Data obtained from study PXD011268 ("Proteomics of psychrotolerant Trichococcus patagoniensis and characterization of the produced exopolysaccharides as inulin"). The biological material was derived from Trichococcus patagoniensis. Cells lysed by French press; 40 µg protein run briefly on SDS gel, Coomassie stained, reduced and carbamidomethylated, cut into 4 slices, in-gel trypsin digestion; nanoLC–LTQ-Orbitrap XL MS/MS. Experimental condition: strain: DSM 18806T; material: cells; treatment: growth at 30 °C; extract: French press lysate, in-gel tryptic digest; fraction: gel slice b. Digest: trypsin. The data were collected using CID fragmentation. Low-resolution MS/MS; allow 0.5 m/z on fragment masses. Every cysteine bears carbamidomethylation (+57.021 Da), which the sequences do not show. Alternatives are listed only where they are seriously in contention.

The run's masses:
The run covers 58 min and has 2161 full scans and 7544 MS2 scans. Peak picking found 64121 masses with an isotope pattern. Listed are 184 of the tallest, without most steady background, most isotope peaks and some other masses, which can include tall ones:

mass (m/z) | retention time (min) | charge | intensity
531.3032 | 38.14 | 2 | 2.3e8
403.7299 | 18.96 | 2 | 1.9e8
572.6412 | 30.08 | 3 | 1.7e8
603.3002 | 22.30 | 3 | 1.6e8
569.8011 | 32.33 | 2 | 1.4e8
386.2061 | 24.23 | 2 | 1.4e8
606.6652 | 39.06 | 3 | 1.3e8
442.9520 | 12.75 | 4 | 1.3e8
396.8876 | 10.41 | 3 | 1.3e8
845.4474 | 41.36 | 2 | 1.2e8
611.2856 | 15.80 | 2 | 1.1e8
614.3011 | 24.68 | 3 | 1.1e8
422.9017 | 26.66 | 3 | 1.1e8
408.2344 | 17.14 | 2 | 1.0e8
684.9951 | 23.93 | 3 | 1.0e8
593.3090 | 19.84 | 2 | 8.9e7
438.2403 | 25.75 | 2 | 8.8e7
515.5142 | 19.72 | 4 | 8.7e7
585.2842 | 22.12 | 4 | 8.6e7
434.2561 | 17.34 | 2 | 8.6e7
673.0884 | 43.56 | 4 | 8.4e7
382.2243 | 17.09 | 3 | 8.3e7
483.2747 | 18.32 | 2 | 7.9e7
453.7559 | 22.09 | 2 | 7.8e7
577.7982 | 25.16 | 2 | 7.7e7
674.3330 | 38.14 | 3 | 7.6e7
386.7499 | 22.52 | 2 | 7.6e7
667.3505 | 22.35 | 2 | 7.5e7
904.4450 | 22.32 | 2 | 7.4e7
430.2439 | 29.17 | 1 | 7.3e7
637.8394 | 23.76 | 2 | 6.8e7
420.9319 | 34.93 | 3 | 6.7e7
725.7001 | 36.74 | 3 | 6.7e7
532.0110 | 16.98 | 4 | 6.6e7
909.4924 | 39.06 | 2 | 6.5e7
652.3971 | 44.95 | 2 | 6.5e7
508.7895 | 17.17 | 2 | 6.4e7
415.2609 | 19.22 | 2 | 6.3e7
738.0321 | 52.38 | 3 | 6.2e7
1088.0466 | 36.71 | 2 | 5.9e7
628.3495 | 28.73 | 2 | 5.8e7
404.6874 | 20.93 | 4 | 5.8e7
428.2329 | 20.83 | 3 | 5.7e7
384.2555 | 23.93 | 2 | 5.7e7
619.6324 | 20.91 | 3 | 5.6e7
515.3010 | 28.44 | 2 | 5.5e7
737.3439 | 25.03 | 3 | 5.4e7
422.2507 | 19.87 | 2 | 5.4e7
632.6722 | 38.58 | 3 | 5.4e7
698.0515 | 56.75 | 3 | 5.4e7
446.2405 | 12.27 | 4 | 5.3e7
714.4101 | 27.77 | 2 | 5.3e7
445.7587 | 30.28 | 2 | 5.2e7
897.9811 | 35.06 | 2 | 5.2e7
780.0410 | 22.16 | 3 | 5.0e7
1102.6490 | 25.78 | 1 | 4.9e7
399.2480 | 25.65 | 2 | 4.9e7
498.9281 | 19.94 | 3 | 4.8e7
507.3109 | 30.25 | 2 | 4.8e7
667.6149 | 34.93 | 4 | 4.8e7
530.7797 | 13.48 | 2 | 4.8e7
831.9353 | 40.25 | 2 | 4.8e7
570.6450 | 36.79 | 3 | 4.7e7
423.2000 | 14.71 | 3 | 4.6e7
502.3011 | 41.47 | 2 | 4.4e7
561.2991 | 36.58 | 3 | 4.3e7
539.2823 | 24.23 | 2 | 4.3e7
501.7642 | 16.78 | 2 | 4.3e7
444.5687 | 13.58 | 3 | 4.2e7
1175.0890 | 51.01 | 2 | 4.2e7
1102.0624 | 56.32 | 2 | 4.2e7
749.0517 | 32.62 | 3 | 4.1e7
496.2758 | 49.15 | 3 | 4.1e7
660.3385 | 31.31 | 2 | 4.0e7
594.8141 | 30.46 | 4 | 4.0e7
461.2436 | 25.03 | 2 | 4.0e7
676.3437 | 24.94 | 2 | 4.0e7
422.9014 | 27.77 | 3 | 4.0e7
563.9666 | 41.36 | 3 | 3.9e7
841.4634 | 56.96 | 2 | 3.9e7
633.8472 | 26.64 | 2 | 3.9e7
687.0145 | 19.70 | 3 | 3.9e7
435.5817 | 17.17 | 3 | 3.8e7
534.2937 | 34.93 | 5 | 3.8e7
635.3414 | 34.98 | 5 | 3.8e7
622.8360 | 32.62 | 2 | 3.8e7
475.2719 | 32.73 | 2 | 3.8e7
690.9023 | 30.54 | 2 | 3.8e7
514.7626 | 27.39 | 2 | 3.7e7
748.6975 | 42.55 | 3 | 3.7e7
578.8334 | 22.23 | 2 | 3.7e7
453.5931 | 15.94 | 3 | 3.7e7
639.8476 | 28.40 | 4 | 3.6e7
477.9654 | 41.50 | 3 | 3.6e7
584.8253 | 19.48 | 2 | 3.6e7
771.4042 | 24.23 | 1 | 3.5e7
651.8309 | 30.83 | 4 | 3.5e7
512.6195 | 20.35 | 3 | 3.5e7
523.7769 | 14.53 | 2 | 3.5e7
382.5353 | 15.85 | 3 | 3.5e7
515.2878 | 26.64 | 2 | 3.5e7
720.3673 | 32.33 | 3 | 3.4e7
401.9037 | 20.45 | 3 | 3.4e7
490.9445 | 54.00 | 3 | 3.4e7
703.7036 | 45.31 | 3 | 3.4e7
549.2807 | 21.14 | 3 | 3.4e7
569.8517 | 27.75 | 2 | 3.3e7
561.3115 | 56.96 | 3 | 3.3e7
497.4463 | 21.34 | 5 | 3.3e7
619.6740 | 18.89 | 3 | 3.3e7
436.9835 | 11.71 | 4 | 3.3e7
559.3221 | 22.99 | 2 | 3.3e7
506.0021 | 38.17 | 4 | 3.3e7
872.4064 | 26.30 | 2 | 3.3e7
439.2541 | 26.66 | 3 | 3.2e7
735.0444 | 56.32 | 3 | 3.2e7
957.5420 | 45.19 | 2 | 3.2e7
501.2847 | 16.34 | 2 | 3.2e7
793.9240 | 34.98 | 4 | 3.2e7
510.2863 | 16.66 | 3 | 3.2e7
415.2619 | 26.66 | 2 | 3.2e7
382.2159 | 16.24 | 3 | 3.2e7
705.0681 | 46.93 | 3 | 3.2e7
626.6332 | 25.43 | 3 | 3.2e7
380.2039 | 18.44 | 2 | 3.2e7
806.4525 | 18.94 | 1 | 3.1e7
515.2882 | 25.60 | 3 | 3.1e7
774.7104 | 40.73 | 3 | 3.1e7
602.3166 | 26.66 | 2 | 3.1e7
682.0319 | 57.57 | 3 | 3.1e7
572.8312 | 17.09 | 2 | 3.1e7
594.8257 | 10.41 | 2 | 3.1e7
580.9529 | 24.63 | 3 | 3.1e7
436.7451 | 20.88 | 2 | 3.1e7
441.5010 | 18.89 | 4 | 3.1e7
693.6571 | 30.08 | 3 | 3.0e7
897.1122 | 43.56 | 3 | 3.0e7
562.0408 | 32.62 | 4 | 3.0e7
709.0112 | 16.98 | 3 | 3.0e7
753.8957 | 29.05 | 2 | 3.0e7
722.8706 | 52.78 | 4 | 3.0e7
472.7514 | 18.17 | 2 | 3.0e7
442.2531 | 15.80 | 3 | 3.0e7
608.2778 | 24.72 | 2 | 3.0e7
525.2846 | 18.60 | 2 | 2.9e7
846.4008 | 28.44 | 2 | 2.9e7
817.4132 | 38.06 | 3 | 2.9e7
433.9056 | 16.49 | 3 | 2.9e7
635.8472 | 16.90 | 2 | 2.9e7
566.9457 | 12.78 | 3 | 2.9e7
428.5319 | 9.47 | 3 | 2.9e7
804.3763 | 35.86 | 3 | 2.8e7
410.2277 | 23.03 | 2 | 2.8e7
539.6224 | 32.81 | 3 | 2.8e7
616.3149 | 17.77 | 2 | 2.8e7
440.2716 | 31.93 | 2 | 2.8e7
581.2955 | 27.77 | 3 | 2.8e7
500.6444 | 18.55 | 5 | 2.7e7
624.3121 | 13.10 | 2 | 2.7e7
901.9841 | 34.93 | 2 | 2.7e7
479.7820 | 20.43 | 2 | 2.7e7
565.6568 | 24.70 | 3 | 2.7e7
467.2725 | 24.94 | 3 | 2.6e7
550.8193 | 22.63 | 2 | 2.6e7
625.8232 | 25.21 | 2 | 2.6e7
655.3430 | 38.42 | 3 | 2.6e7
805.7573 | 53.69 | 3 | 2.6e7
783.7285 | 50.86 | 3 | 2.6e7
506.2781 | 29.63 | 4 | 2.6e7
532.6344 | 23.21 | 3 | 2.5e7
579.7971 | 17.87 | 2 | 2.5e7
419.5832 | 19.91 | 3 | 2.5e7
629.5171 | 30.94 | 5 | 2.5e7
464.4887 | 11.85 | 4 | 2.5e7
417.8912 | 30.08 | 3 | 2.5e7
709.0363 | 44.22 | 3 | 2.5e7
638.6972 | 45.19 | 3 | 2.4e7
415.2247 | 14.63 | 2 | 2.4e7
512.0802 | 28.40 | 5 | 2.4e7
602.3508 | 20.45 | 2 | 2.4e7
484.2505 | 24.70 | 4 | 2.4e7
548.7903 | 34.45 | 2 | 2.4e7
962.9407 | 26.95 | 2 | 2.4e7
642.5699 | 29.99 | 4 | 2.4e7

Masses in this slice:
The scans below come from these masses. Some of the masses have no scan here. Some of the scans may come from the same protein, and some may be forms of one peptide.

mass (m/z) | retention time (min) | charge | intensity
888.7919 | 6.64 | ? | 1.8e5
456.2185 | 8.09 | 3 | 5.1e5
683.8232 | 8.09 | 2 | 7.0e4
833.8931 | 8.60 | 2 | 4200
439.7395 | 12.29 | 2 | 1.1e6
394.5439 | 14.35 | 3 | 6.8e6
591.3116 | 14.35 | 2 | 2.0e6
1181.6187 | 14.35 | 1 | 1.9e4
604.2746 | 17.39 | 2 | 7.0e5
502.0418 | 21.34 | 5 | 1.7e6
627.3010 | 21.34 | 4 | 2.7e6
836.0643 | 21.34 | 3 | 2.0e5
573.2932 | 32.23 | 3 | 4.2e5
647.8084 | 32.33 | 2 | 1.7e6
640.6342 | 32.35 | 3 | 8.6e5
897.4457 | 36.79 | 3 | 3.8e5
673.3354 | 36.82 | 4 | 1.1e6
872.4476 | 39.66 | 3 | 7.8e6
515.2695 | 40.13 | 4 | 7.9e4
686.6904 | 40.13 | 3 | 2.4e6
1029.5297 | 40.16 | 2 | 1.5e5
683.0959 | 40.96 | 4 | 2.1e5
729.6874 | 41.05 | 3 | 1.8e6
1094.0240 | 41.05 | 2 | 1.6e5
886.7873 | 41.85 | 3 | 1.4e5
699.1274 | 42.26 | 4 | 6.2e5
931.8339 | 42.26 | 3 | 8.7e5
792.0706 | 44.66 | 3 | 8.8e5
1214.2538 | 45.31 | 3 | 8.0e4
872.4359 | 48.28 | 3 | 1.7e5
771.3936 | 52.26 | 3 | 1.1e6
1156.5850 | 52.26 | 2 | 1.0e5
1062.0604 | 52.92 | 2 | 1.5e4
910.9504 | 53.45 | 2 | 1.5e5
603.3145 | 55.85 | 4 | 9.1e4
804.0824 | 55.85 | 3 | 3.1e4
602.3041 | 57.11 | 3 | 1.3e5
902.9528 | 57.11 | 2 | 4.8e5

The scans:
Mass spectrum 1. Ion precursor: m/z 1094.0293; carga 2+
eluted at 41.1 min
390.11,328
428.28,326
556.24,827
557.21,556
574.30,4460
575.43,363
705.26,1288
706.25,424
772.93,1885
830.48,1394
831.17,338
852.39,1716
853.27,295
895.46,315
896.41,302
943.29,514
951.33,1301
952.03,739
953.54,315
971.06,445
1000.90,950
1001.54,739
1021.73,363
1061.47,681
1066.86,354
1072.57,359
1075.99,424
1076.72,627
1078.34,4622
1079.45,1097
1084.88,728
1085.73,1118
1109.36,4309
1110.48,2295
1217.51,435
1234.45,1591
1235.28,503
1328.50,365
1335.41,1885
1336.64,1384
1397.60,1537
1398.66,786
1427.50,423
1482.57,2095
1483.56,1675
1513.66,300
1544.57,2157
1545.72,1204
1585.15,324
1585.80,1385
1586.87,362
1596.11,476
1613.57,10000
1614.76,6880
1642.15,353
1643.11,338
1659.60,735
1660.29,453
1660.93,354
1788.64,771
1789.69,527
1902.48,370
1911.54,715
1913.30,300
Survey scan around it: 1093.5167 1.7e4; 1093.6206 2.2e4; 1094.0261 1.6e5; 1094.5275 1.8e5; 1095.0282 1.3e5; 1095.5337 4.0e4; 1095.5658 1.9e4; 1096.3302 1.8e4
Best candidate: SVVLEDFYRPEFMPSNEK (0.99)
Source protein: NADPH-dependent 2,4-dienoyl-CoA reductase/sulfur reductase-like enzyme (C8U37_10186, A0A2T5IR02)
Peak identities: 1613.57 = b_13 | 1614.76 = b_13 isotope | 1078.34 = y_9 | 574.30 = y_5 | 1109.36 = b_9 | 1110.48 = b_9 isotope | 1544.57 = y_12 | 1482.57 = b_12 | 772.93 = y_12++ | 1335.41 = b_11 | 852.39 = y_7 | 1483.56 = b_12 isotope | 1234.45 = y_10 | 1397.60 = y_11 | 830.48 = y_13++ | 951.33 = y_15++ | 705.26 = y_6 | 1545.72 = y_12 isotope | 1085.73 = prec-NH3++ | 1079.45 = y_9 isotope | 1000.90 = y_16++ | 556.24 = y_5-H2O | 1398.66 = y_11 isotope | 1788.64 = y_14 | 1659.60 = y_13 | 1084.88 = prec-H2O++ | 1061.47 = y_9-NH3 | 1789.69 = y_14 isotope | 1235.28 = y_10 isotope | 1217.51 = y_10-NH3 | 706.25 = y_6 isotope | 575.43 = y_5 isotope | 390.11 = y_3 | 953.54 = b_8 | 853.27 = y_7 isotope

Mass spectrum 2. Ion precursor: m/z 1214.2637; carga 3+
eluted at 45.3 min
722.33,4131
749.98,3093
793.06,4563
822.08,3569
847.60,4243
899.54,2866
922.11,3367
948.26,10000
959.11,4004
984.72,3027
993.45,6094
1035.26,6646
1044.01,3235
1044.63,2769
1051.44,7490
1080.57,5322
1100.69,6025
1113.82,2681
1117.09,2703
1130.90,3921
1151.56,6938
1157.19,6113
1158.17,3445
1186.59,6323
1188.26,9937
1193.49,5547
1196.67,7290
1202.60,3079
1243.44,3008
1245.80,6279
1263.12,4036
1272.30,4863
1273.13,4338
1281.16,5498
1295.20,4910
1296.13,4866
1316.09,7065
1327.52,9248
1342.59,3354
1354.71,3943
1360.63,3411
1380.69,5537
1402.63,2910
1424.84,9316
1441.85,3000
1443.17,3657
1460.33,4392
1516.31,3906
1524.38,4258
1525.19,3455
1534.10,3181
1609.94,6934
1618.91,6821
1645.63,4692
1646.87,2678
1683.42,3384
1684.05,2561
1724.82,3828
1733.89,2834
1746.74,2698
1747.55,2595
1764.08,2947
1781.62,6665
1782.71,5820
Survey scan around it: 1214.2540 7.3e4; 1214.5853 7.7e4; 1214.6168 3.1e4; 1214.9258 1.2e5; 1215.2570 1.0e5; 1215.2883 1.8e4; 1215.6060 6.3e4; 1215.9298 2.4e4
Best candidate: YRGTQSTSGLYLNGFTIGSTGVNDASAEAFGLETR (0.99)
Source protein: NADPH-dependent 2,4-dienoyl-CoA reductase/sulfur reductase-like enzyme (C8U37_10186, A0A2T5IR02)
Peak identities: 948.26 = y_19++ | 1188.26 = b_23++ | 1327.52 = b_12 | 1051.44 = b_10 | 1151.56 = y_11 | 1618.91 = b_32++ | 1781.62 = y_18 | 1245.80 = b_24++ | 993.45 = y_9 | 1100.69 = y_22++ | 1782.71 = y_18 isotope | 1380.69 = y_13 or y_27++ | 1281.16 = b_25++ | 1080.57 = y_10 | 1645.63 = b_15 | 1460.33 = b_29++ | 722.33 = y_6 | 959.11 = b_18++ | 1130.90 = b_22++ | 1724.82 = y_17 | 1360.63 = b_27++ | 1683.42 = b_33++ | 1534.10 = b_30++ | 749.98 = b_14++ | 1441.85 = b_13 | 1733.89 = b_34++ | 1746.74 = b_16 | 1747.55 = b_16 isotope

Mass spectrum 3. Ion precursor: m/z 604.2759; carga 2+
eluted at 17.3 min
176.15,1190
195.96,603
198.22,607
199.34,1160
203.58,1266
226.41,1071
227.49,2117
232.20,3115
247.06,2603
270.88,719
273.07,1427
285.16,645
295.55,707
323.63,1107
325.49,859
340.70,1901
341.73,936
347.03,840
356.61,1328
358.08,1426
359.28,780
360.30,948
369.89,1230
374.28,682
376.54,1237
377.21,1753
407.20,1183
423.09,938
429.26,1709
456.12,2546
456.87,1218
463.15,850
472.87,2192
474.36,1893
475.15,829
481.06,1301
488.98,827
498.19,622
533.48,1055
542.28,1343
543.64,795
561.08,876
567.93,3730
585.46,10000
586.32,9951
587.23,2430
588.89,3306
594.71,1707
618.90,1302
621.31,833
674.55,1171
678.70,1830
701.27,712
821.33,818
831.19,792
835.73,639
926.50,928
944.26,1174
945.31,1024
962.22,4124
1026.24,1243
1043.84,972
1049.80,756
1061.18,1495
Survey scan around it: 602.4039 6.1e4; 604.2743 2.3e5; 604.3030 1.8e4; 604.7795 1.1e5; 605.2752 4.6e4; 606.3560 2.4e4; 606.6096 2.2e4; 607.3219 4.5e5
Best candidate: DMENNQVMVK (0.95)
Source protein: Proline--tRNA ligase (proS, A0A2T5I971)
Peak identities: 962.22 = b_8 | 247.06 = b_2 | 377.21 = y_3 | 1061.18 = b_9 | 358.08 = b_3-H2O | 944.26 = b_8-H2O | 831.19 = b_7 | 701.27 = y_6-NH3

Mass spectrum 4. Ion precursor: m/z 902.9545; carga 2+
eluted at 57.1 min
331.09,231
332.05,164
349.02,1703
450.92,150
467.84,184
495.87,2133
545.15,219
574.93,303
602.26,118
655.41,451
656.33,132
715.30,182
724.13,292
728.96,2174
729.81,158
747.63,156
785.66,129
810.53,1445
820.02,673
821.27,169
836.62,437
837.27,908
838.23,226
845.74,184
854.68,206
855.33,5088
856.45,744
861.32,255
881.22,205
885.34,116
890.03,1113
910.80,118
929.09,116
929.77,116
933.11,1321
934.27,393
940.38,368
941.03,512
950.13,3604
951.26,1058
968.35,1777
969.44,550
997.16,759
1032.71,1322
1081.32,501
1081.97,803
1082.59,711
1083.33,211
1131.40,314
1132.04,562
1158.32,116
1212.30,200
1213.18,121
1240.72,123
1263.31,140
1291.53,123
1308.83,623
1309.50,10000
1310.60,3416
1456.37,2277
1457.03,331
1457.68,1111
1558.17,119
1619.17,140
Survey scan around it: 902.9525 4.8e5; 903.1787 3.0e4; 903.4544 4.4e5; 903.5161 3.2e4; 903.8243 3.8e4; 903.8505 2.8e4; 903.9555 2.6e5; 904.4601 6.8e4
Best candidate: NAYFPMLIPESFFTK (0.99)
Source protein: Proline--tRNA ligase (proS, A0A2T5I971)
Peak identities: 1309.50 = y_11 | 855.33 = y_7 | 950.13 = b_8 | 1310.60 = y_11 isotope | 1456.37 = y_12 | 728.96 = y_12++ | 495.87 = b_4 | 968.35 = y_8 | 349.02 = b_3 | 810.53 = y_13++ | 951.26 = b_8 isotope | 837.27 = b_7 | 856.45 = y_7 isotope | 969.44 = y_8 isotope | 1081.32 = y_9 | 655.41 = y_11++ | 574.93 = b_5-H2O | 724.13 = b_6 | 331.09 = b_3-H2O

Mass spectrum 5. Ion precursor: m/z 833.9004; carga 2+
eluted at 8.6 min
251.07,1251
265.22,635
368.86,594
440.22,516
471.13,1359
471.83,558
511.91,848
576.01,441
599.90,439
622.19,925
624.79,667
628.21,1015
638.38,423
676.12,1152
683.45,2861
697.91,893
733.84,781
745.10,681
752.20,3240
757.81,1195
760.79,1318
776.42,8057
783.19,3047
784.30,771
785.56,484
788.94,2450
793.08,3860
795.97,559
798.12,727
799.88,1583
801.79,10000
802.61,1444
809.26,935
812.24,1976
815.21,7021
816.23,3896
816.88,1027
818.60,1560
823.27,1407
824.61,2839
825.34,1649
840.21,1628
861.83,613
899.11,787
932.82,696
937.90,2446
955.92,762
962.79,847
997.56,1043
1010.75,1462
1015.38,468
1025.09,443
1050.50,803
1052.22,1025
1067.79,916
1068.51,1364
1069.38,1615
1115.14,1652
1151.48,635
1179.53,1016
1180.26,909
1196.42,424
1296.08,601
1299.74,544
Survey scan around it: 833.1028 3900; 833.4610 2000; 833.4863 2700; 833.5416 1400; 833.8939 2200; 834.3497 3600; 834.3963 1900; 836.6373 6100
Best candidate: DGKAVQAGTSHYM(+15.99)GTK (0.95)
Source protein: Proline--tRNA ligase (proS, A0A2T5I971)
Peak identities: 776.42 = y_15++ | 752.20 = y_6 | 824.61 = prec-H2O++ | 1068.51 = y_10 | 471.13 = b_5 | 760.79 = b_15++ | 997.56 = y_9 | 1052.22 = b_11 | 1196.42 = y_11

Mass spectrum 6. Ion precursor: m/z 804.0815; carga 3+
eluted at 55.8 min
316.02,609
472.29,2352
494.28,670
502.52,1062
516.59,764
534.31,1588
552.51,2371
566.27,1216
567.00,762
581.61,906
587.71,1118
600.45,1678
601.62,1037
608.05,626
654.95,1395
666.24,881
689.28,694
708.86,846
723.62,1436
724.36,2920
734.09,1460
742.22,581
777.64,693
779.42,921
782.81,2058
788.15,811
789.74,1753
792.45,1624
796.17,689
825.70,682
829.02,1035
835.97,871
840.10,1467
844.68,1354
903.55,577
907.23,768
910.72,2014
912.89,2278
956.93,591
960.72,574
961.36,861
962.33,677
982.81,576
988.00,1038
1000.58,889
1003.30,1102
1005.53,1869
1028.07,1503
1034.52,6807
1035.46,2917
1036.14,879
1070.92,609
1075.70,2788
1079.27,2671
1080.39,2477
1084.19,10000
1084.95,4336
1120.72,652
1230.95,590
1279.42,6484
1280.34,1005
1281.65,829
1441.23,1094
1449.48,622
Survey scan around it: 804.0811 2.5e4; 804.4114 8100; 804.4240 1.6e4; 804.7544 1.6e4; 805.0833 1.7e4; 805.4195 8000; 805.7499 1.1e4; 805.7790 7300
Best candidate: M(+15.99)RDLSDKVAVSLDEIMTFVPK (0.99)
Source protein: Proline--tRNA ligase (proS, A0A2T5I971)
Peak identities: 1084.19 = b_19++ | 1034.52 = b_18++ | 1279.42 = y_11 | 1079.27 = y_9 | 910.72 = b_16++ | 734.09 = b_6 | 723.62 = b_13++ | 844.68 = b_15++ | 566.27 = b_10++ | 587.71 = y_10-H2O++ | 1280.34 = y_11 isotope | 779.42 = b_14-H2O++ | 666.24 = b_12++ | 835.97 = b_15-H2O++ | 961.36 = b_8 | 788.15 = b_14++ | 516.59 = b_9++ | 962.33 = b_8 isotope | 1449.48 = y_13 | 960.72 = b_17++

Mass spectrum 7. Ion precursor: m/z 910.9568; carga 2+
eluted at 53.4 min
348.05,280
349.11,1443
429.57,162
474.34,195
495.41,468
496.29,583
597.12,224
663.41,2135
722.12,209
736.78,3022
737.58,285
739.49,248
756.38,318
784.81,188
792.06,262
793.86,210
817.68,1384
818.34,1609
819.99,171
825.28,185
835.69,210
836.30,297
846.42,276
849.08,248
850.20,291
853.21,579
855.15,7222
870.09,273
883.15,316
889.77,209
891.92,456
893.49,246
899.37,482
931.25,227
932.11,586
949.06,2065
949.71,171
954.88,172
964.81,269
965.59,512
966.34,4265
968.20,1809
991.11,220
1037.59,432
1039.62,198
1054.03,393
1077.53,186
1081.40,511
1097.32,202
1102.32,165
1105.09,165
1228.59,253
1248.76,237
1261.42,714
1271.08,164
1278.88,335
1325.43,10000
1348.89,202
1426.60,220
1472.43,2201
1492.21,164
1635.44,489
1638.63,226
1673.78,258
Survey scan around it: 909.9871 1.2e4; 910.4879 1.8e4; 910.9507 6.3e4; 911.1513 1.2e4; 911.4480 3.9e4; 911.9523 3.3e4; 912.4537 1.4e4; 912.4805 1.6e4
Against scan 4, the neutral mass is about 16.00 Da heavier. Shared peaks include that scan's b_3, y_7, y_8 and y_9. Moved by the same mass, divided by the ion's charge: that scan's b_7 to 853.21, b_8 to 966.34, y_11 to 1325.43, y_11++ to 663.41, y_12 to 1472.43.
Best candidate: NAYFPM(+15.99)LIPESFFTK (0.99)
Source protein: Proline--tRNA ligase (proS, A0A2T5I971)
Peak identities: 1325.43 = y_11 | 855.15 = y_7 | 966.34 = b_8 | 736.78 = y_12++ | 1472.43 = y_12 | 663.41 = y_11++ | 949.06 = b_8-NH3 | 968.20 = y_8 | 818.34 = y_13++ | 349.11 = b_3 | 1261.42 = b_11-H2O | 853.21 = b_7 | 1081.40 = y_9 | 1635.44 = y_13 | 836.30 = b_7-NH3 | 1228.59 = y_10 | 1426.60 = b_12 | 722.12 = b_6-H2O

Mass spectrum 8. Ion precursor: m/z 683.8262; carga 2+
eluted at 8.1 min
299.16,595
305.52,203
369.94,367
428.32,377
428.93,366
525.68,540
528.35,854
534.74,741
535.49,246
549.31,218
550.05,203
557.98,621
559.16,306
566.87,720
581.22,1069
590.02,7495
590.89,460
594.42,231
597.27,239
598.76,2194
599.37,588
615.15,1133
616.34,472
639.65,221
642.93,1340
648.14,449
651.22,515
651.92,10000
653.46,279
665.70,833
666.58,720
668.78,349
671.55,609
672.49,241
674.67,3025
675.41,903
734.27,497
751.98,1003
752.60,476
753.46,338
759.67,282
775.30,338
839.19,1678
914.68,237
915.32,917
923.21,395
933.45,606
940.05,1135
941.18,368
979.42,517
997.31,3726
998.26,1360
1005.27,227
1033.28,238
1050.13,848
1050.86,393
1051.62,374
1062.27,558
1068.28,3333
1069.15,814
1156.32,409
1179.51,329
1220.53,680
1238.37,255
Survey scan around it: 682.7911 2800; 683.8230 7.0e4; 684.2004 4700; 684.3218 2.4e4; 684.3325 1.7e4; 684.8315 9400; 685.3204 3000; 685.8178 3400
Best candidate: AVQAGTSHYM(+15.99)GTK (0.99)
Source protein: Proline--tRNA ligase (proS, A0A2T5I971)
Peak identities: 997.31 = y_9 | 1068.28 = y_10 | 674.67 = prec-H2O++ | 598.76 = y_11++ | 839.19 = y_7 | 998.26 = y_9 isotope | 940.05 = y_8 | 615.15 = y_5 or b_7 | 751.98 = y_6 or b_8 | 915.32 = b_9 | 528.35 = b_6 | 1069.15 = y_10 isotope | 534.74 = y_10++ | 1220.53 = b_12 | 299.16 = b_3 | 1062.27 = b_10 | 979.42 = y_9-H2O | 923.21 = y_8-NH3 | 941.18 = y_8 isotope | 369.94 = b_4

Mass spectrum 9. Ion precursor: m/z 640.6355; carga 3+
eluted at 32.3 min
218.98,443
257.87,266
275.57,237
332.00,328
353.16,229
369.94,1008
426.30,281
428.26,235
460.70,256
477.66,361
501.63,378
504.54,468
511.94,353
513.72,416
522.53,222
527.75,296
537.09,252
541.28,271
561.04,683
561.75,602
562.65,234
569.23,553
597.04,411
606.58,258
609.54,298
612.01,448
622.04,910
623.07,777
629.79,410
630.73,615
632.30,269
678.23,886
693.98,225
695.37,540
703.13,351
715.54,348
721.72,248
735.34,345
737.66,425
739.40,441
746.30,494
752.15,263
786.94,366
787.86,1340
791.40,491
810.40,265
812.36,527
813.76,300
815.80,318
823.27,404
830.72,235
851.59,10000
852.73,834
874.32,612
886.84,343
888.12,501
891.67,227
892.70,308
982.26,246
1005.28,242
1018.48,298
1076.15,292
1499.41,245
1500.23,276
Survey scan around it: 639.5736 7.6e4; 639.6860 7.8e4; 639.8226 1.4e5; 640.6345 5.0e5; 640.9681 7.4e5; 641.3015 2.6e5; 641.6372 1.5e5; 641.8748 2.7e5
Best candidate: FAGAVDTFSVEAM(+15.99)MKDGK (0.45); alternatively FAGAVDTFSVEAMM(+15.99)KDGK (0.40)
The site of the modification is ambiguous.
Source protein: Proline--tRNA ligase (proS, A0A2T5I971)
Peak identities (best match): 851.59 = y_16++ | 787.86 = y_14++ | 218.98 = b_2 | 629.79 = y_11++ | 886.84 = y_17++

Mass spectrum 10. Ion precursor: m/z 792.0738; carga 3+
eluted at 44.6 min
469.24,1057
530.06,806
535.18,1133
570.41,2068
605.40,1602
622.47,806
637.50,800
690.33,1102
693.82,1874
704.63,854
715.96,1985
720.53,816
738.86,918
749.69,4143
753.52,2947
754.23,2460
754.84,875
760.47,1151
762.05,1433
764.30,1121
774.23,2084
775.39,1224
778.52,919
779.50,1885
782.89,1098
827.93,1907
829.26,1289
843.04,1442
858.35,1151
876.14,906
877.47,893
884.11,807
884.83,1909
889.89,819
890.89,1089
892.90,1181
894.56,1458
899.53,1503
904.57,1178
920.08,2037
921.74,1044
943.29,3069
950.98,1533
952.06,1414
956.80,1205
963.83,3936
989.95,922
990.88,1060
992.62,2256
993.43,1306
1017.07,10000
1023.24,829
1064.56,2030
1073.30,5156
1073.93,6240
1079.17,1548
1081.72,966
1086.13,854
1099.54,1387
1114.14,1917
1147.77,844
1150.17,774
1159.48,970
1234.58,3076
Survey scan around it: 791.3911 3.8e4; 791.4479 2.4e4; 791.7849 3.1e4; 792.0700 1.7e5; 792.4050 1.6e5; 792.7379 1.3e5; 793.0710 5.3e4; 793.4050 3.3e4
Best candidate: KAAGEVPGFVLAGWDGELETEAK (0.90)
Source protein: Proline--tRNA ligase (proS, A0A2T5I971)
Peak identities: 749.69 = b_15++ | 963.83 = b_19++ | 1234.58 = y_11 | 1079.17 = b_21++ or y_21-H2O++ | 899.53 = b_18++ | 843.04 = b_17++ | 690.33 = y_6 | 1159.48 = y_10-H2O | 778.52 = b_16++

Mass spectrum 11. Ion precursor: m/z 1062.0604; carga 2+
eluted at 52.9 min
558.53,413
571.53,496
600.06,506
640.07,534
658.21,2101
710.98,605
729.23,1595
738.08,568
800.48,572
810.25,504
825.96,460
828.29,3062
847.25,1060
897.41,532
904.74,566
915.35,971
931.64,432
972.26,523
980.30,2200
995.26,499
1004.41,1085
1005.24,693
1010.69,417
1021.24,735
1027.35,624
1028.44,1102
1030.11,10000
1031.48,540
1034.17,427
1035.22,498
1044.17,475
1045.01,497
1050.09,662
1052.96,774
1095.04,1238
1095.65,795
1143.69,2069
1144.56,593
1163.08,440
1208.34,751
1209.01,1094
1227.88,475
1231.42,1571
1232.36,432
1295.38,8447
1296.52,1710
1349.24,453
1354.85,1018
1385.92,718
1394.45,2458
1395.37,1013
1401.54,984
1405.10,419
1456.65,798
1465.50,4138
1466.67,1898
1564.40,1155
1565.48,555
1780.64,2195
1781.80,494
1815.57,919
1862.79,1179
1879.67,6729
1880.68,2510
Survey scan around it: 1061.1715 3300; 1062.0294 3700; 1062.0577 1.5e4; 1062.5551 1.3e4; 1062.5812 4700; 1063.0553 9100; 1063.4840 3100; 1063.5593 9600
Best candidate: DLSDKVAVSLDEIM(+15.99)TFVPK (0.99)
Source protein: Proline--tRNA ligase (proS, A0A2T5I971)
Peak identities: 1295.38 = y_11 | 1879.67 = b_17 | 1465.50 = y_13 | 828.29 = b_8 | 1880.68 = b_17 isotope | 1394.45 = y_12 | 980.30 = y_8 | 1780.64 = b_16 | 658.21 = b_6 | 1466.67 = y_13 isotope | 1296.52 = y_11 isotope | 729.23 = b_7 | 1862.79 = b_17-NH3 | 1564.40 = y_14 | 1028.44 = b_10 | 1004.41 = y_18++ | 847.25 = y_15++ | 1395.37 = y_12 isotope | 915.35 = b_9 | 1052.96 = prec-H2O++ | 1208.34 = y_10 | 710.98 = b_7-H2O | 738.08 = y_6 | 1565.48 = y_14 isotope | 640.07 = b_6-H2O | 897.41 = b_9-H2O | 810.25 = b_8-H2O | 1781.80 = b_16 isotope

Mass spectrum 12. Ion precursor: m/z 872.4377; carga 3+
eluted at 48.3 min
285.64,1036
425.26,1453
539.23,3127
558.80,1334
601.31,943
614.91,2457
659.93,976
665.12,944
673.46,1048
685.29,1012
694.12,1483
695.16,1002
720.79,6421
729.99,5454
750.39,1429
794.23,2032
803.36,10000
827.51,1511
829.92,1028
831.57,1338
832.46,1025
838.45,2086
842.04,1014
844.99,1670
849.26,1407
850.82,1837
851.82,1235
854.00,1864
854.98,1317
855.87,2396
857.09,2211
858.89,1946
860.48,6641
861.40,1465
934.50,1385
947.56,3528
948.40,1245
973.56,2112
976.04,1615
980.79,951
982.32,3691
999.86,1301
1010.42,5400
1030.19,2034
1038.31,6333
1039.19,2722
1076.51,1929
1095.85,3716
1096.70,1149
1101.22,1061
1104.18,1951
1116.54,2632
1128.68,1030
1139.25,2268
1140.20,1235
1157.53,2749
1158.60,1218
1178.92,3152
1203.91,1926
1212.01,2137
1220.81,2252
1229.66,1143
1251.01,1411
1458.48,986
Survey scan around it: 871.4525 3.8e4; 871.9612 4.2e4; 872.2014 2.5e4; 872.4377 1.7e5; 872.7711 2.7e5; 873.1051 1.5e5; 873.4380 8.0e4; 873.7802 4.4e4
Best candidate: LALRPTSETM(+15.99)IGTAFGDWINSYR (0.99)
Source protein: Proline--tRNA ligase (proS, A0A2T5I971)
Peak identities: 803.36 = b_15++ | 720.79 = b_14-H2O++ | 729.99 = b_14++ | 1010.42 = y_8 | 1095.85 = b_20++ | 982.32 = y_17++ or b_18++ | 539.23 = y_4 | 1157.53 = y_9 | 1116.54 = b_10 | 614.91 = y_10++ | 973.56 = b_18-H2O++ or y_17-H2O++ | 838.45 = y_6 | 1030.19 = b_19-H2O++ | 694.12 = y_12++ or b_13++ | 425.26 = y_3 | 750.39 = y_13++ | 558.80 = b_10++ | 1158.60 = y_9 isotope | 1229.66 = b_11

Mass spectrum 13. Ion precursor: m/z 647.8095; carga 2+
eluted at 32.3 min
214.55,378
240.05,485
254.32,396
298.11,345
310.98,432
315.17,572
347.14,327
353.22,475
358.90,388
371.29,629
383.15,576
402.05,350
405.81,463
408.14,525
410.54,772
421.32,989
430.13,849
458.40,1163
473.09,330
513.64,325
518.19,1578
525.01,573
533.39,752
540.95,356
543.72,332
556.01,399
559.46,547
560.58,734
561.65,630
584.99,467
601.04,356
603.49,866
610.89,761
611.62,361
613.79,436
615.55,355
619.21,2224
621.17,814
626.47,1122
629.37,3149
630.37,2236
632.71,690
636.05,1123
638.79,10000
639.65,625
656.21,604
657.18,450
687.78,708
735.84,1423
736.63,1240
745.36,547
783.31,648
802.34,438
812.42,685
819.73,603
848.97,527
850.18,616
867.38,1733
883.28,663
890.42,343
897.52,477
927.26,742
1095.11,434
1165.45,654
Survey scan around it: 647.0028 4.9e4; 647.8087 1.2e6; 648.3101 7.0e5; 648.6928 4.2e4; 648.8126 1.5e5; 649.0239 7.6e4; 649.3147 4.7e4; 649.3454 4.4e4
Best candidate: QADLMDYSPVR (0.99)
Source protein: Proline--tRNA ligase (proS, A0A2T5I971)
Peak identities: 638.79 = prec-H2O++ | 867.38 = y_7 | 458.40 = y_4 | 603.49 = y_5-H2O | 621.17 = y_5 | 371.29 = y_3 | 315.17 = b_3 | 559.46 = b_5 | 353.22 = y_3-H2O | 298.11 = b_3-NH3

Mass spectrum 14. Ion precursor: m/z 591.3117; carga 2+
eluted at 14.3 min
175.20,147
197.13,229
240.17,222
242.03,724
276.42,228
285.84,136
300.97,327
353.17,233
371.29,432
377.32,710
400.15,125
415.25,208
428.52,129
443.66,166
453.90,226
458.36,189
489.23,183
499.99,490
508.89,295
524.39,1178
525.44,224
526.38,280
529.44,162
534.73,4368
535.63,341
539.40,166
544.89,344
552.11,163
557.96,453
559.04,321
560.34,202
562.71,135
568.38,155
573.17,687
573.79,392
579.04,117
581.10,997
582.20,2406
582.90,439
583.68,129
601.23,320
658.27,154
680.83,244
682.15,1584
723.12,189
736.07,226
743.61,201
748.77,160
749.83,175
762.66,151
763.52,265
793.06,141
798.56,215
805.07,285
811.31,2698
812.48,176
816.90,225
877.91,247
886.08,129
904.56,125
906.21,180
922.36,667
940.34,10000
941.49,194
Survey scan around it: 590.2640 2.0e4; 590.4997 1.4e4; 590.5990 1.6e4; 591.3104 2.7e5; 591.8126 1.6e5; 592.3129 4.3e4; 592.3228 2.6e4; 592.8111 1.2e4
Best candidate: IKEETGFTTR (0.99)
Source protein: Proline--tRNA ligase (proS, A0A2T5I971)
Peak identities: 940.34 = y_8 | 534.73 = y_9++ | 811.31 = y_7 | 582.20 = prec-H2O++ | 682.15 = y_6 | 524.39 = y_4 | 581.10 = y_5 | 242.03 = b_2 | 377.32 = y_3 | 922.36 = y_8-H2O | 499.99 = b_4 | 371.29 = b_3 | 601.23 = b_5 | 353.17 = b_3-H2O | 525.44 = y_4 isotope | 941.49 = y_8 isotope | 812.48 = y_7 isotope

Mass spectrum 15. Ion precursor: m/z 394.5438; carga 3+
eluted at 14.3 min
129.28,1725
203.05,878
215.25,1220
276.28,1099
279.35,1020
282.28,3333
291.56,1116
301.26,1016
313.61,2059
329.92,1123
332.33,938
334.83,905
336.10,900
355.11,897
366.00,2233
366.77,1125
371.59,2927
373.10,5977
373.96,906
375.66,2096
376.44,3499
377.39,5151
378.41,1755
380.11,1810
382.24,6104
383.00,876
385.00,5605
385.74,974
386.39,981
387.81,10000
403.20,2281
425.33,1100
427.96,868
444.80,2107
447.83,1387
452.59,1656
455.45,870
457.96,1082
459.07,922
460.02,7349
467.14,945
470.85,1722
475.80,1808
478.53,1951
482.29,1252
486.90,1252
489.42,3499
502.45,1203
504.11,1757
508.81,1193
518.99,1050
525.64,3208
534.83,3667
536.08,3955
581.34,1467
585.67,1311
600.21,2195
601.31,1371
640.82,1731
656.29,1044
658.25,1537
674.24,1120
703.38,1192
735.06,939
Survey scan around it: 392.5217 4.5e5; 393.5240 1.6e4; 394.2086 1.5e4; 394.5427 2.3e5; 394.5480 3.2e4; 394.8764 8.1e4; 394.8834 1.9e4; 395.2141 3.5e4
The same neutral mass as scan 14, at another charge and at about the same time. Shared peaks include that scan's y_3, y_5 and y_9++.
Best candidate: IKEETGFTTR (0.99)
Source protein: Proline--tRNA ligase (proS, A0A2T5I971)
Peak identities: 377.39 = y_3 | 534.83 = y_9++ | 403.20 = b_7++ | 378.41 = y_3 isotope | 470.85 = y_8++ | 658.25 = b_6 | 581.34 = y_5 | 482.29 = b_4-H2O | 329.92 = b_6++ | 276.28 = y_2 | 301.26 = b_5++

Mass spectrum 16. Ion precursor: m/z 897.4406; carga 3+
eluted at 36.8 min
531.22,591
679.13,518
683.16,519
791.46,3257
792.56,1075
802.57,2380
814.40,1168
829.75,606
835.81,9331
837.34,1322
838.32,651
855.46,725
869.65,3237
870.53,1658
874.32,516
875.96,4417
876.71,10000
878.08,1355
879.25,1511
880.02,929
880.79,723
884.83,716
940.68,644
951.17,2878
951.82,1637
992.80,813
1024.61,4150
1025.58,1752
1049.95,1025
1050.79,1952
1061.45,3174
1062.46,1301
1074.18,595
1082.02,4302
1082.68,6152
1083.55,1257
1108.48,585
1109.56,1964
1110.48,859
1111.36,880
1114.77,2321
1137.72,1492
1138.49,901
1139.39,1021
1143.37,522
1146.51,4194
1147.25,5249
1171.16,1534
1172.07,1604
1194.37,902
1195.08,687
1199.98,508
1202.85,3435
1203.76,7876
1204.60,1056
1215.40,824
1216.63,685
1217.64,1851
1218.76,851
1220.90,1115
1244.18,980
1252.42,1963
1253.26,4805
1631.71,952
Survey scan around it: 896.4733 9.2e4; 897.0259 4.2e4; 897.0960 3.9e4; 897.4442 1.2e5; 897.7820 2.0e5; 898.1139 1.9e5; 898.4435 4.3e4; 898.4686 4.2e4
Against scan 1, the neutral mass is about 503.26 Da heavier. Recurring here: that scan's b_9. Moved by the same mass, divided by the ion's charge: scan 1's y_12++ to 1024.61 (y_16++ here), y_13++ to 1082.02 (y_17++ here), y_15++ to 1202.85 (y_19++ here), y_16++ to 1252.42 (y_20++ here).
Best candidate: SVVLEDFYRPEFM(+15.99)PSNEKVLM(+15.99)K (0.90)
Source protein: NADPH-dependent 2,4-dienoyl-CoA reductase/sulfur reductase-like enzyme (C8U37_10186, A0A2T5IR02)
Peak identities: 835.81 = y_20+++ | 1082.02 = y_17++ | 1146.51 = y_18++ | 1024.61 = y_16++ | 1202.85 = y_19++ | 791.46 = y_13++ | 869.65 = y_14++ | 1061.45 = y_9 | 951.17 = y_15++ | 802.57 = y_19+++ | 1109.56 = b_9 | 1252.42 = y_20++ | 1137.72 = y_18-H2O++ | 1062.46 = y_9 isotope | 1110.48 = b_9 isotope | 531.22 = y_9++

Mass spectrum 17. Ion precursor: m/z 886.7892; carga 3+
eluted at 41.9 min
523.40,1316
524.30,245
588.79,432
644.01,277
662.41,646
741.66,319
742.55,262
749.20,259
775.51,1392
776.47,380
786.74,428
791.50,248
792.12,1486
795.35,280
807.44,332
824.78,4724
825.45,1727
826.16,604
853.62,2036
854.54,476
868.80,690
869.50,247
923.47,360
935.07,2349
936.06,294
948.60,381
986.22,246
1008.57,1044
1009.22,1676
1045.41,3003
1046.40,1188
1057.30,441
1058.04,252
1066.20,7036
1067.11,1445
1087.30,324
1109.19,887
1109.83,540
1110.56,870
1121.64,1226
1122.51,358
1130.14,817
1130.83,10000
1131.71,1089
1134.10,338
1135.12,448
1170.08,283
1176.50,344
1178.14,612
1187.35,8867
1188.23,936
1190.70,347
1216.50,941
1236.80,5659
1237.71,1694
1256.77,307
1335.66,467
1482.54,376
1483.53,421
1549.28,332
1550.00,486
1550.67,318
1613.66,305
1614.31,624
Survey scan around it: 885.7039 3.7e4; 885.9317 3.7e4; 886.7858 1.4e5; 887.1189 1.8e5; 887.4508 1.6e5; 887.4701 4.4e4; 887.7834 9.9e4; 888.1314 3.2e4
Compared with scan 16, this peptide measures about 31.95 Da lighter. Shifted by that mass, divided by the ion's charge: that scan's y_13++ to 775.51, y_14++ to 853.62, y_15++ to 935.07, y_16++ to 1008.57, y_17++ to 1066.20.
Best candidate: SVVLEDFYRPEFMPSNEKVLMK (0.99)
Source protein: NADPH-dependent 2,4-dienoyl-CoA reductase/sulfur reductase-like enzyme (C8U37_10186, A0A2T5IR02)
Peak identities: 1130.83 = y_18++ | 1187.35 = y_19++ | 1066.20 = y_17++ | 1236.80 = y_20++ | 824.78 = y_20+++ | 1045.41 = y_9 | 935.07 = y_15++ | 853.62 = y_14++ | 792.12 = y_19+++ | 775.51 = y_13++ | 523.40 = y_9++ | 1121.64 = y_18-H2O++ | 1046.40 = y_9 isotope | 1008.57 = y_16++ | 662.41 = y_11++ | 1335.66 = b_11 | 588.79 = y_10++ | 1483.53 = b_12 isotope | 948.60 = y_8 | 1482.54 = b_12 | 1176.50 = y_10 | 807.44 = b_13++ | 1256.77 = b_21++ | 1613.66 = b_13

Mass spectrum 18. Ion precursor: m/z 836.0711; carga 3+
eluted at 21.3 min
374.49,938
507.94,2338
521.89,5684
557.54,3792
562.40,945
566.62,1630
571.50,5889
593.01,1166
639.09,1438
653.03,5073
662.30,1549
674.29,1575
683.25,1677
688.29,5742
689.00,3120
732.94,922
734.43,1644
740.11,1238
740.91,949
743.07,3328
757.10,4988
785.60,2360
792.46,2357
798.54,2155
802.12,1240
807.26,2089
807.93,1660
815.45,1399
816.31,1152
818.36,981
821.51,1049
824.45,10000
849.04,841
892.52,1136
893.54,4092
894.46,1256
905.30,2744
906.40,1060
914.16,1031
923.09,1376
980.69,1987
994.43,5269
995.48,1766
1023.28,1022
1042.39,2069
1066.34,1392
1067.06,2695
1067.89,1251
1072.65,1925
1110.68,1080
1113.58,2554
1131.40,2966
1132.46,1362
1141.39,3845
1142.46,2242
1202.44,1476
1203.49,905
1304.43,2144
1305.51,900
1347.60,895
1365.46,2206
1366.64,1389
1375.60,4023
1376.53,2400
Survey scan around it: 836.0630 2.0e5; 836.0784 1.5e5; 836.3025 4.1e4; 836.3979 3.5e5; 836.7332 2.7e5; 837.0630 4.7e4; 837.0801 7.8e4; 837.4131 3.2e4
Best candidate: YLNRDNEHVYAHTTSWGVSTR (0.99)
Source protein: Proline--tRNA ligase (proS, A0A2T5I971)
Peak identities: 571.50 = b_9++ | 688.29 = b_11++ | 521.89 = b_8++ | 994.43 = y_9 | 653.03 = b_10++ | 757.10 = b_12++ | 893.54 = y_8 | 1375.60 = b_11 | 1141.39 = b_9 | 1131.40 = y_10 | 905.30 = b_7 | 1376.53 = b_11 isotope | 792.46 = y_7 or y_14-H2O++ | 1142.46 = b_9 isotope | 1365.46 = y_12 | 1304.43 = b_10 | 807.26 = b_13++ | 1042.39 = b_8 | 980.69 = y_17++ | 1072.65 = b_18++ | 995.48 = y_9 isotope | 683.25 = y_12++ | 662.30 = b_5 | 1202.44 = y_11 | 1366.64 = y_12 isotope | 923.09 = y_16++ | 1132.46 = y_10 isotope | 894.46 = y_8 isotope | 892.52 = b_15-H2O++ | 906.40 = b_7 isotope | 1023.28 = b_17++ | 732.94 = y_13++ | 1203.49 = y_11 isotope | 1305.51 = b_10 isotope | 849.04 = b_14-H2O++

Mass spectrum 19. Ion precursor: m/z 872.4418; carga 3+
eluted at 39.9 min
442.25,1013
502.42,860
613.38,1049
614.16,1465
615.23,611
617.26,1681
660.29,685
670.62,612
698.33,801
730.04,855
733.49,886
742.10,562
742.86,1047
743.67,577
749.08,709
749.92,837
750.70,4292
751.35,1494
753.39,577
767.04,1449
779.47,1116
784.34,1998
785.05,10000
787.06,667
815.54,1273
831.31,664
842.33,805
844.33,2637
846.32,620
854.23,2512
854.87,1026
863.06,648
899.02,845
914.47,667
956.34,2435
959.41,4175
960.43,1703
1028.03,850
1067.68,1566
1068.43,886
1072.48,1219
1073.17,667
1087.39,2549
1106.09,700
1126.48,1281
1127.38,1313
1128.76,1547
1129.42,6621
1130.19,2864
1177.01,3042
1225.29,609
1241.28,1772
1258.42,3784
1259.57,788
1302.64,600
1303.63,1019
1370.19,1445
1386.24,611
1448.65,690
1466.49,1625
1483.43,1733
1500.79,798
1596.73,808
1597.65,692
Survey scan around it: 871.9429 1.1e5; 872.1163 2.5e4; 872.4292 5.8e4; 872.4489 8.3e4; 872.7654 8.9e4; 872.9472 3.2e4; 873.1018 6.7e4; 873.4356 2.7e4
Best candidate: LALRPTSETM(+15.99)IGTAFGDWINSYR (0.45); alternatively YVPDGGPAGGDGGRGGSIIFEVDPGLR (0.15)
More than one sequence is compatible with the scan.
Source protein: Proline--tRNA ligase (proS, A0A2T5I971), if the peptide is right
Peak identities (best match): 750.70 = y_13++ | 1072.48 = y_19-H2O++ | 730.04 = b_14++

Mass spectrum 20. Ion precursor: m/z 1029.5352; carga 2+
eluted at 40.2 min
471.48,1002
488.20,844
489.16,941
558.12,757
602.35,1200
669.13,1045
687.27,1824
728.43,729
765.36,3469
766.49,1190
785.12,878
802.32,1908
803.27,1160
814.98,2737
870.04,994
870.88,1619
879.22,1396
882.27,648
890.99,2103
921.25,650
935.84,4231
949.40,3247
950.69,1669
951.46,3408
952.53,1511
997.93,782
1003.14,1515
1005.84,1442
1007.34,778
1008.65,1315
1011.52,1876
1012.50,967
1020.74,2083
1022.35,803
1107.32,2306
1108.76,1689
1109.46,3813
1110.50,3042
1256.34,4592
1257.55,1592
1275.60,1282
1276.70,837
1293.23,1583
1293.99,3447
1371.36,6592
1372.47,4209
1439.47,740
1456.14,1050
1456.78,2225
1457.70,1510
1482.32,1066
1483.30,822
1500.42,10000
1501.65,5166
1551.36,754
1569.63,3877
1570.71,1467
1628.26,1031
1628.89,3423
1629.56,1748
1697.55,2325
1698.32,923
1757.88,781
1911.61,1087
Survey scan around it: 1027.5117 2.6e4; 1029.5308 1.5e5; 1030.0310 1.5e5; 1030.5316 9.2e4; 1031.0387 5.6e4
Best candidate: STLQKEDFSAWYIQTIK (0.99)
Source protein: Proline--tRNA ligase (proS, A0A2T5I971)
Peak identities: 1500.42 = y_12 | 1371.36 = y_11 | 1256.34 = y_10 | 935.84 = y_15++ | 1372.47 = y_11 isotope | 1569.63 = b_13 | 1109.46 = y_9 | 765.36 = y_6 | 1628.89 = y_13 | 951.46 = y_7 | 949.40 = b_8 | 1110.50 = y_9 isotope | 814.98 = y_13++ | 1697.55 = b_14 | 1107.32 = b_10 | 1456.78 = b_12 | 1020.74 = prec-H2O++ | 802.32 = b_7 | 687.27 = b_6 | 952.53 = y_7 isotope | 1457.70 = b_12 isotope | 1570.71 = b_13 isotope | 879.22 = y_14++ | 1275.60 = b_11-H2O | 602.35 = y_5 | 766.49 = y_6 isotope | 803.27 = b_7 isotope | 669.13 = b_6-H2O | 870.04 = y_14-H2O++ | 489.16 = y_4 | 785.12 = b_7-NH3 or b_13++ | 1276.70 = b_11-H2O isotope | 1022.35 = y_8 | 558.12 = b_5 | 1439.47 = b_12-NH3 | 921.25 = a_8

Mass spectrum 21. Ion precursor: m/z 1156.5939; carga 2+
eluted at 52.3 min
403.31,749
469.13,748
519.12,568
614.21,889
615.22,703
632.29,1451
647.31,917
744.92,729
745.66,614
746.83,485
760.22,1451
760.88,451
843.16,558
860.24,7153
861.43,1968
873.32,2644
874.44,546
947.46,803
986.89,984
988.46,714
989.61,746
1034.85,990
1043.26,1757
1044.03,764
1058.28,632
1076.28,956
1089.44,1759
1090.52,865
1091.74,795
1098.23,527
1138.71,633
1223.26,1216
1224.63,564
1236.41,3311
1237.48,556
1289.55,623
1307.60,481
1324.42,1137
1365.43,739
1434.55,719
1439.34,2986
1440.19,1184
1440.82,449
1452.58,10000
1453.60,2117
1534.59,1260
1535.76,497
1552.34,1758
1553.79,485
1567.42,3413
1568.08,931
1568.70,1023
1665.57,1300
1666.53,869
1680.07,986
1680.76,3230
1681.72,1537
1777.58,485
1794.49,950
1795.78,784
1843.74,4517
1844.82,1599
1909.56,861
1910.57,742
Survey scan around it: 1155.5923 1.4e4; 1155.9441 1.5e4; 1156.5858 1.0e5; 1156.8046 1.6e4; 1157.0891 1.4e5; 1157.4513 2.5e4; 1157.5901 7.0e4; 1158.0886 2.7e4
Best candidate: ILNKYLDSEFTDILEDDLR (0.99)
Source protein: NADPH-dependent 2,4-dienoyl-CoA reductase/sulfur reductase-like enzyme (C8U37_10186, A0A2T5IR02)
Peak identities: 1452.58 = y_12 | 860.24 = b_7 | 1843.74 = y_15 | 1567.42 = y_13 | 1236.41 = y_10 | 1680.76 = y_14 | 1439.34 = b_12 | 873.32 = y_7 | 1453.60 = y_12 isotope | 861.43 = b_7 isotope | 1089.44 = y_9 | 1043.26 = y_17++ | 1844.82 = y_15 isotope | 1681.72 = y_14 isotope | 632.29 = b_5 | 760.22 = y_6 | 1665.57 = b_14 | 1534.59 = b_13-H2O | 1223.26 = b_10 | 1440.19 = b_12 isotope | 1324.42 = b_11 | 986.89 = y_16++ | 1076.28 = b_9 | 647.31 = y_5 | 614.21 = b_5-H2O | 1666.53 = b_14 isotope | 1090.52 = y_9 isotope | 1909.56 = b_16 | 947.46 = b_8 | 469.13 = b_4 | 1910.57 = b_16 isotope | 1365.43 = y_11 | 1434.55 = y_12-H2O | 988.46 = y_8 | 1058.28 = b_9-H2O | 843.16 = b_7-NH3 | 1237.48 = y_10 isotope | 874.44 = y_7 isotope | 1535.76 = b_13-H2O isotope | 1777.58 = b_15-NH3 | 1307.60 = b_11-NH3

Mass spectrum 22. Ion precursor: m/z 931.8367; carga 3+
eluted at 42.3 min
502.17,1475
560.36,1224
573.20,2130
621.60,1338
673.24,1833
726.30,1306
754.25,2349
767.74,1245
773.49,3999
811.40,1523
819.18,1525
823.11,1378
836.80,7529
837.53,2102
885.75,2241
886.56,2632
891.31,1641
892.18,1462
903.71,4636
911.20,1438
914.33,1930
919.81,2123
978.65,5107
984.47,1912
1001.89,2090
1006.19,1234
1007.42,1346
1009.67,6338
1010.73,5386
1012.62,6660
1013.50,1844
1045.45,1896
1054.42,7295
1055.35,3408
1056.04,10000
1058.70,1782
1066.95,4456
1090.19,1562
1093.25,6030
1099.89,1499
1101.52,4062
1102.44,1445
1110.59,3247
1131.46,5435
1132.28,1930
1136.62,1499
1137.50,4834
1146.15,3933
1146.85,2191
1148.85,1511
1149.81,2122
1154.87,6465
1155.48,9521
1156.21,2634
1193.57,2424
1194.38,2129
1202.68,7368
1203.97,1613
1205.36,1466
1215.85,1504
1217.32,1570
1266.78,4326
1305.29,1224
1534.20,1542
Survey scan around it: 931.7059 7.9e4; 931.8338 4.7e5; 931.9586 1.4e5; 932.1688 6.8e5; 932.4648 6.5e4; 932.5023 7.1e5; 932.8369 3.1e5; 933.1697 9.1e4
Best candidate: IVGGQLMSKYDITQSANTLSLAIQNK (0.99)
Source protein: NADPH-dependent 2,4-dienoyl-CoA reductase/sulfur reductase-like enzyme (C8U37_10186, A0A2T5IR02)
Peak identities: 1054.42 = b_20++ | 1101.52 = y_10 | 773.49 = y_7 | 886.56 = y_8 | 1146.85 = b_22++ | 573.20 = y_5 | 914.33 = b_9 | 811.40 = b_15++ | 502.17 = y_4 | 1102.44 = y_10 isotope

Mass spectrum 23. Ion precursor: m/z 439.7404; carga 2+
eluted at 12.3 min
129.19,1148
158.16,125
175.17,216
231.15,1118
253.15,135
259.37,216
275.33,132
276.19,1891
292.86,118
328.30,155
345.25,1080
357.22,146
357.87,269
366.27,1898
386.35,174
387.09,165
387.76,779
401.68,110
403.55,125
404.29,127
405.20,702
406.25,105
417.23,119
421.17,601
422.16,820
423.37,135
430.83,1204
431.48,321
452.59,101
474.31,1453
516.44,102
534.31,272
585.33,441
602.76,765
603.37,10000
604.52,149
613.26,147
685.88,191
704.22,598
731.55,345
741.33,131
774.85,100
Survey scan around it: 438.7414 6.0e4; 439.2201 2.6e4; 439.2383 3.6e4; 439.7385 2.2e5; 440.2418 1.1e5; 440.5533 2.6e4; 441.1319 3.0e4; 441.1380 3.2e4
Best candidate: FKEEGIR (0.99)
Source protein: Proline--tRNA ligase (proS, A0A2T5I971)
Peak identities: 603.37 = y_5 | 366.27 = y_6++ | 276.19 = b_2 | 474.31 = y_4 | 430.83 = prec-H2O++ | 345.25 = y_3 | 405.20 = b_3 | 585.33 = y_5-H2O | 731.55 = y_6 | 534.31 = b_4 | 175.17 = y_1 | 604.52 = y_5 isotope | 406.25 = b_3 isotope

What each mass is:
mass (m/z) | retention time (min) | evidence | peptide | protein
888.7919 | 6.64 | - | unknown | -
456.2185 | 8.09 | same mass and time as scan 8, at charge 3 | AVQAGTSHYM(+15.99)GTK | proS
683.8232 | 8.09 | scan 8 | AVQAGTSHYM(+15.99)GTK | proS
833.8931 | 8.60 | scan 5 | DGKAVQAGTSHYM(+15.99)GTK | proS
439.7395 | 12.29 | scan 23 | FKEEGIR | proS
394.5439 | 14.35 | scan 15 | IKEETGFTTR | proS
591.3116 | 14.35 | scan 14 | IKEETGFTTR | proS
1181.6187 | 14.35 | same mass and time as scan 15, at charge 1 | IKEETGFTTR | proS
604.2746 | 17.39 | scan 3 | DMENNQVMVK | proS
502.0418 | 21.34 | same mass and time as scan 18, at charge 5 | YLNRDNEHVYAHTTSWGVSTR | proS
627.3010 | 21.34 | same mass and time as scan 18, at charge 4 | YLNRDNEHVYAHTTSWGVSTR | proS
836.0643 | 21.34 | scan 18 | YLNRDNEHVYAHTTSWGVSTR | proS
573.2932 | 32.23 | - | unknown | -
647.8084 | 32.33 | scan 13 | QADLMDYSPVR | proS
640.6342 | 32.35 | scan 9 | FAGAVDTFSVEAM(+15.99)MKDGK (site uncertain) | proS
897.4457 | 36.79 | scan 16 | SVVLEDFYRPEFM(+15.99)PSNEKVLM(+15.99)K | NADPH-dependent 2,4-dienoyl-CoA reductase/sulfur reductase-like enzyme (A0A2T5IR02)
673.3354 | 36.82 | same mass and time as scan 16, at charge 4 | SVVLEDFYRPEFM(+15.99)PSNEKVLM(+15.99)K | NADPH-dependent 2,4-dienoyl-CoA reductase/sulfur reductase-like enzyme (A0A2T5IR02)
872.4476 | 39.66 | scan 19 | LALRPTSETM(+15.99)IGTAFGDWINSYR (only a guess) | proS, if the peptide is right
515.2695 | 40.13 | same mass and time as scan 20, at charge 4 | STLQKEDFSAWYIQTIK | proS
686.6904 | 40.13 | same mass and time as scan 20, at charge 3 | STLQKEDFSAWYIQTIK | proS
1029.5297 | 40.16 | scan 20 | STLQKEDFSAWYIQTIK | proS
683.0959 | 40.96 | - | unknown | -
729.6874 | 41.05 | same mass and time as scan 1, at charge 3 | SVVLEDFYRPEFMPSNEK | NADPH-dependent 2,4-dienoyl-CoA reductase/sulfur reductase-like enzyme (A0A2T5IR02)
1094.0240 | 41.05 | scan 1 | SVVLEDFYRPEFMPSNEK | NADPH-dependent 2,4-dienoyl-CoA reductase/sulfur reductase-like enzyme (A0A2T5IR02)
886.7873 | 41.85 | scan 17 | SVVLEDFYRPEFMPSNEKVLMK | NADPH-dependent 2,4-dienoyl-CoA reductase/sulfur reductase-like enzyme (A0A2T5IR02)
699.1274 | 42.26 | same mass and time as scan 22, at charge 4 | IVGGQLMSKYDITQSANTLSLAIQNK | NADPH-dependent 2,4-dienoyl-CoA reductase/sulfur reductase-like enzyme (A0A2T5IR02)
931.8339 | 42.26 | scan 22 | IVGGQLMSKYDITQSANTLSLAIQNK | NADPH-dependent 2,4-dienoyl-CoA reductase/sulfur reductase-like enzyme (A0A2T5IR02)
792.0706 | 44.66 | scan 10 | KAAGEVPGFVLAGWDGELETEAK | proS
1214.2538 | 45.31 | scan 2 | YRGTQSTSGLYLNGFTIGSTGVNDASAEAFGLETR | NADPH-dependent 2,4-dienoyl-CoA reductase/sulfur reductase-like enzyme (A0A2T5IR02)
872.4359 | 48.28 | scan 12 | LALRPTSETM(+15.99)IGTAFGDWINSYR | proS
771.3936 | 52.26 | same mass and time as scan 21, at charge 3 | ILNKYLDSEFTDILEDDLR | NADPH-dependent 2,4-dienoyl-CoA reductase/sulfur reductase-like enzyme (A0A2T5IR02)
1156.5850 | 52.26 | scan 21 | ILNKYLDSEFTDILEDDLR | NADPH-dependent 2,4-dienoyl-CoA reductase/sulfur reductase-like enzyme (A0A2T5IR02)
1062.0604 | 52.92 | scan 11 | DLSDKVAVSLDEIM(+15.99)TFVPK | proS
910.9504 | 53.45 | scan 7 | NAYFPM(+15.99)LIPESFFTK | proS
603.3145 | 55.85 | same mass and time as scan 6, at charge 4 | M(+15.99)RDLSDKVAVSLDEIMTFVPK | proS
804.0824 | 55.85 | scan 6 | M(+15.99)RDLSDKVAVSLDEIMTFVPK | proS
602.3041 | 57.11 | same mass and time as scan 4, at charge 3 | NAYFPMLIPESFFTK | proS
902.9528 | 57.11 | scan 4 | NAYFPMLIPESFFTK | proS

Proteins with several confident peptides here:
- Scans 1, 2, 16, 17, 21 and 22: 5 peptides of NADPH-dependent 2,4-dienoyl-CoA reductase/sulfur reductase-like enzyme (C8U37_10186, A0A2T5IR02). These scans cover residues 182-200, 320-376 and 386-411 of its 452 residues.
- Scans 3, 4, 5, 6, 7, 8, 9, 10, 11, 12, 13, 14, 15, 18, 20 and 23: 14 peptides of Proline--tRNA ligase (proS, A0A2T5I971). These scans cover residues 2-29, 53-74, 101-123, 200-230, 239-259, 348-378 and 417-449 of its 479 residues. Scan 19 may belong here too.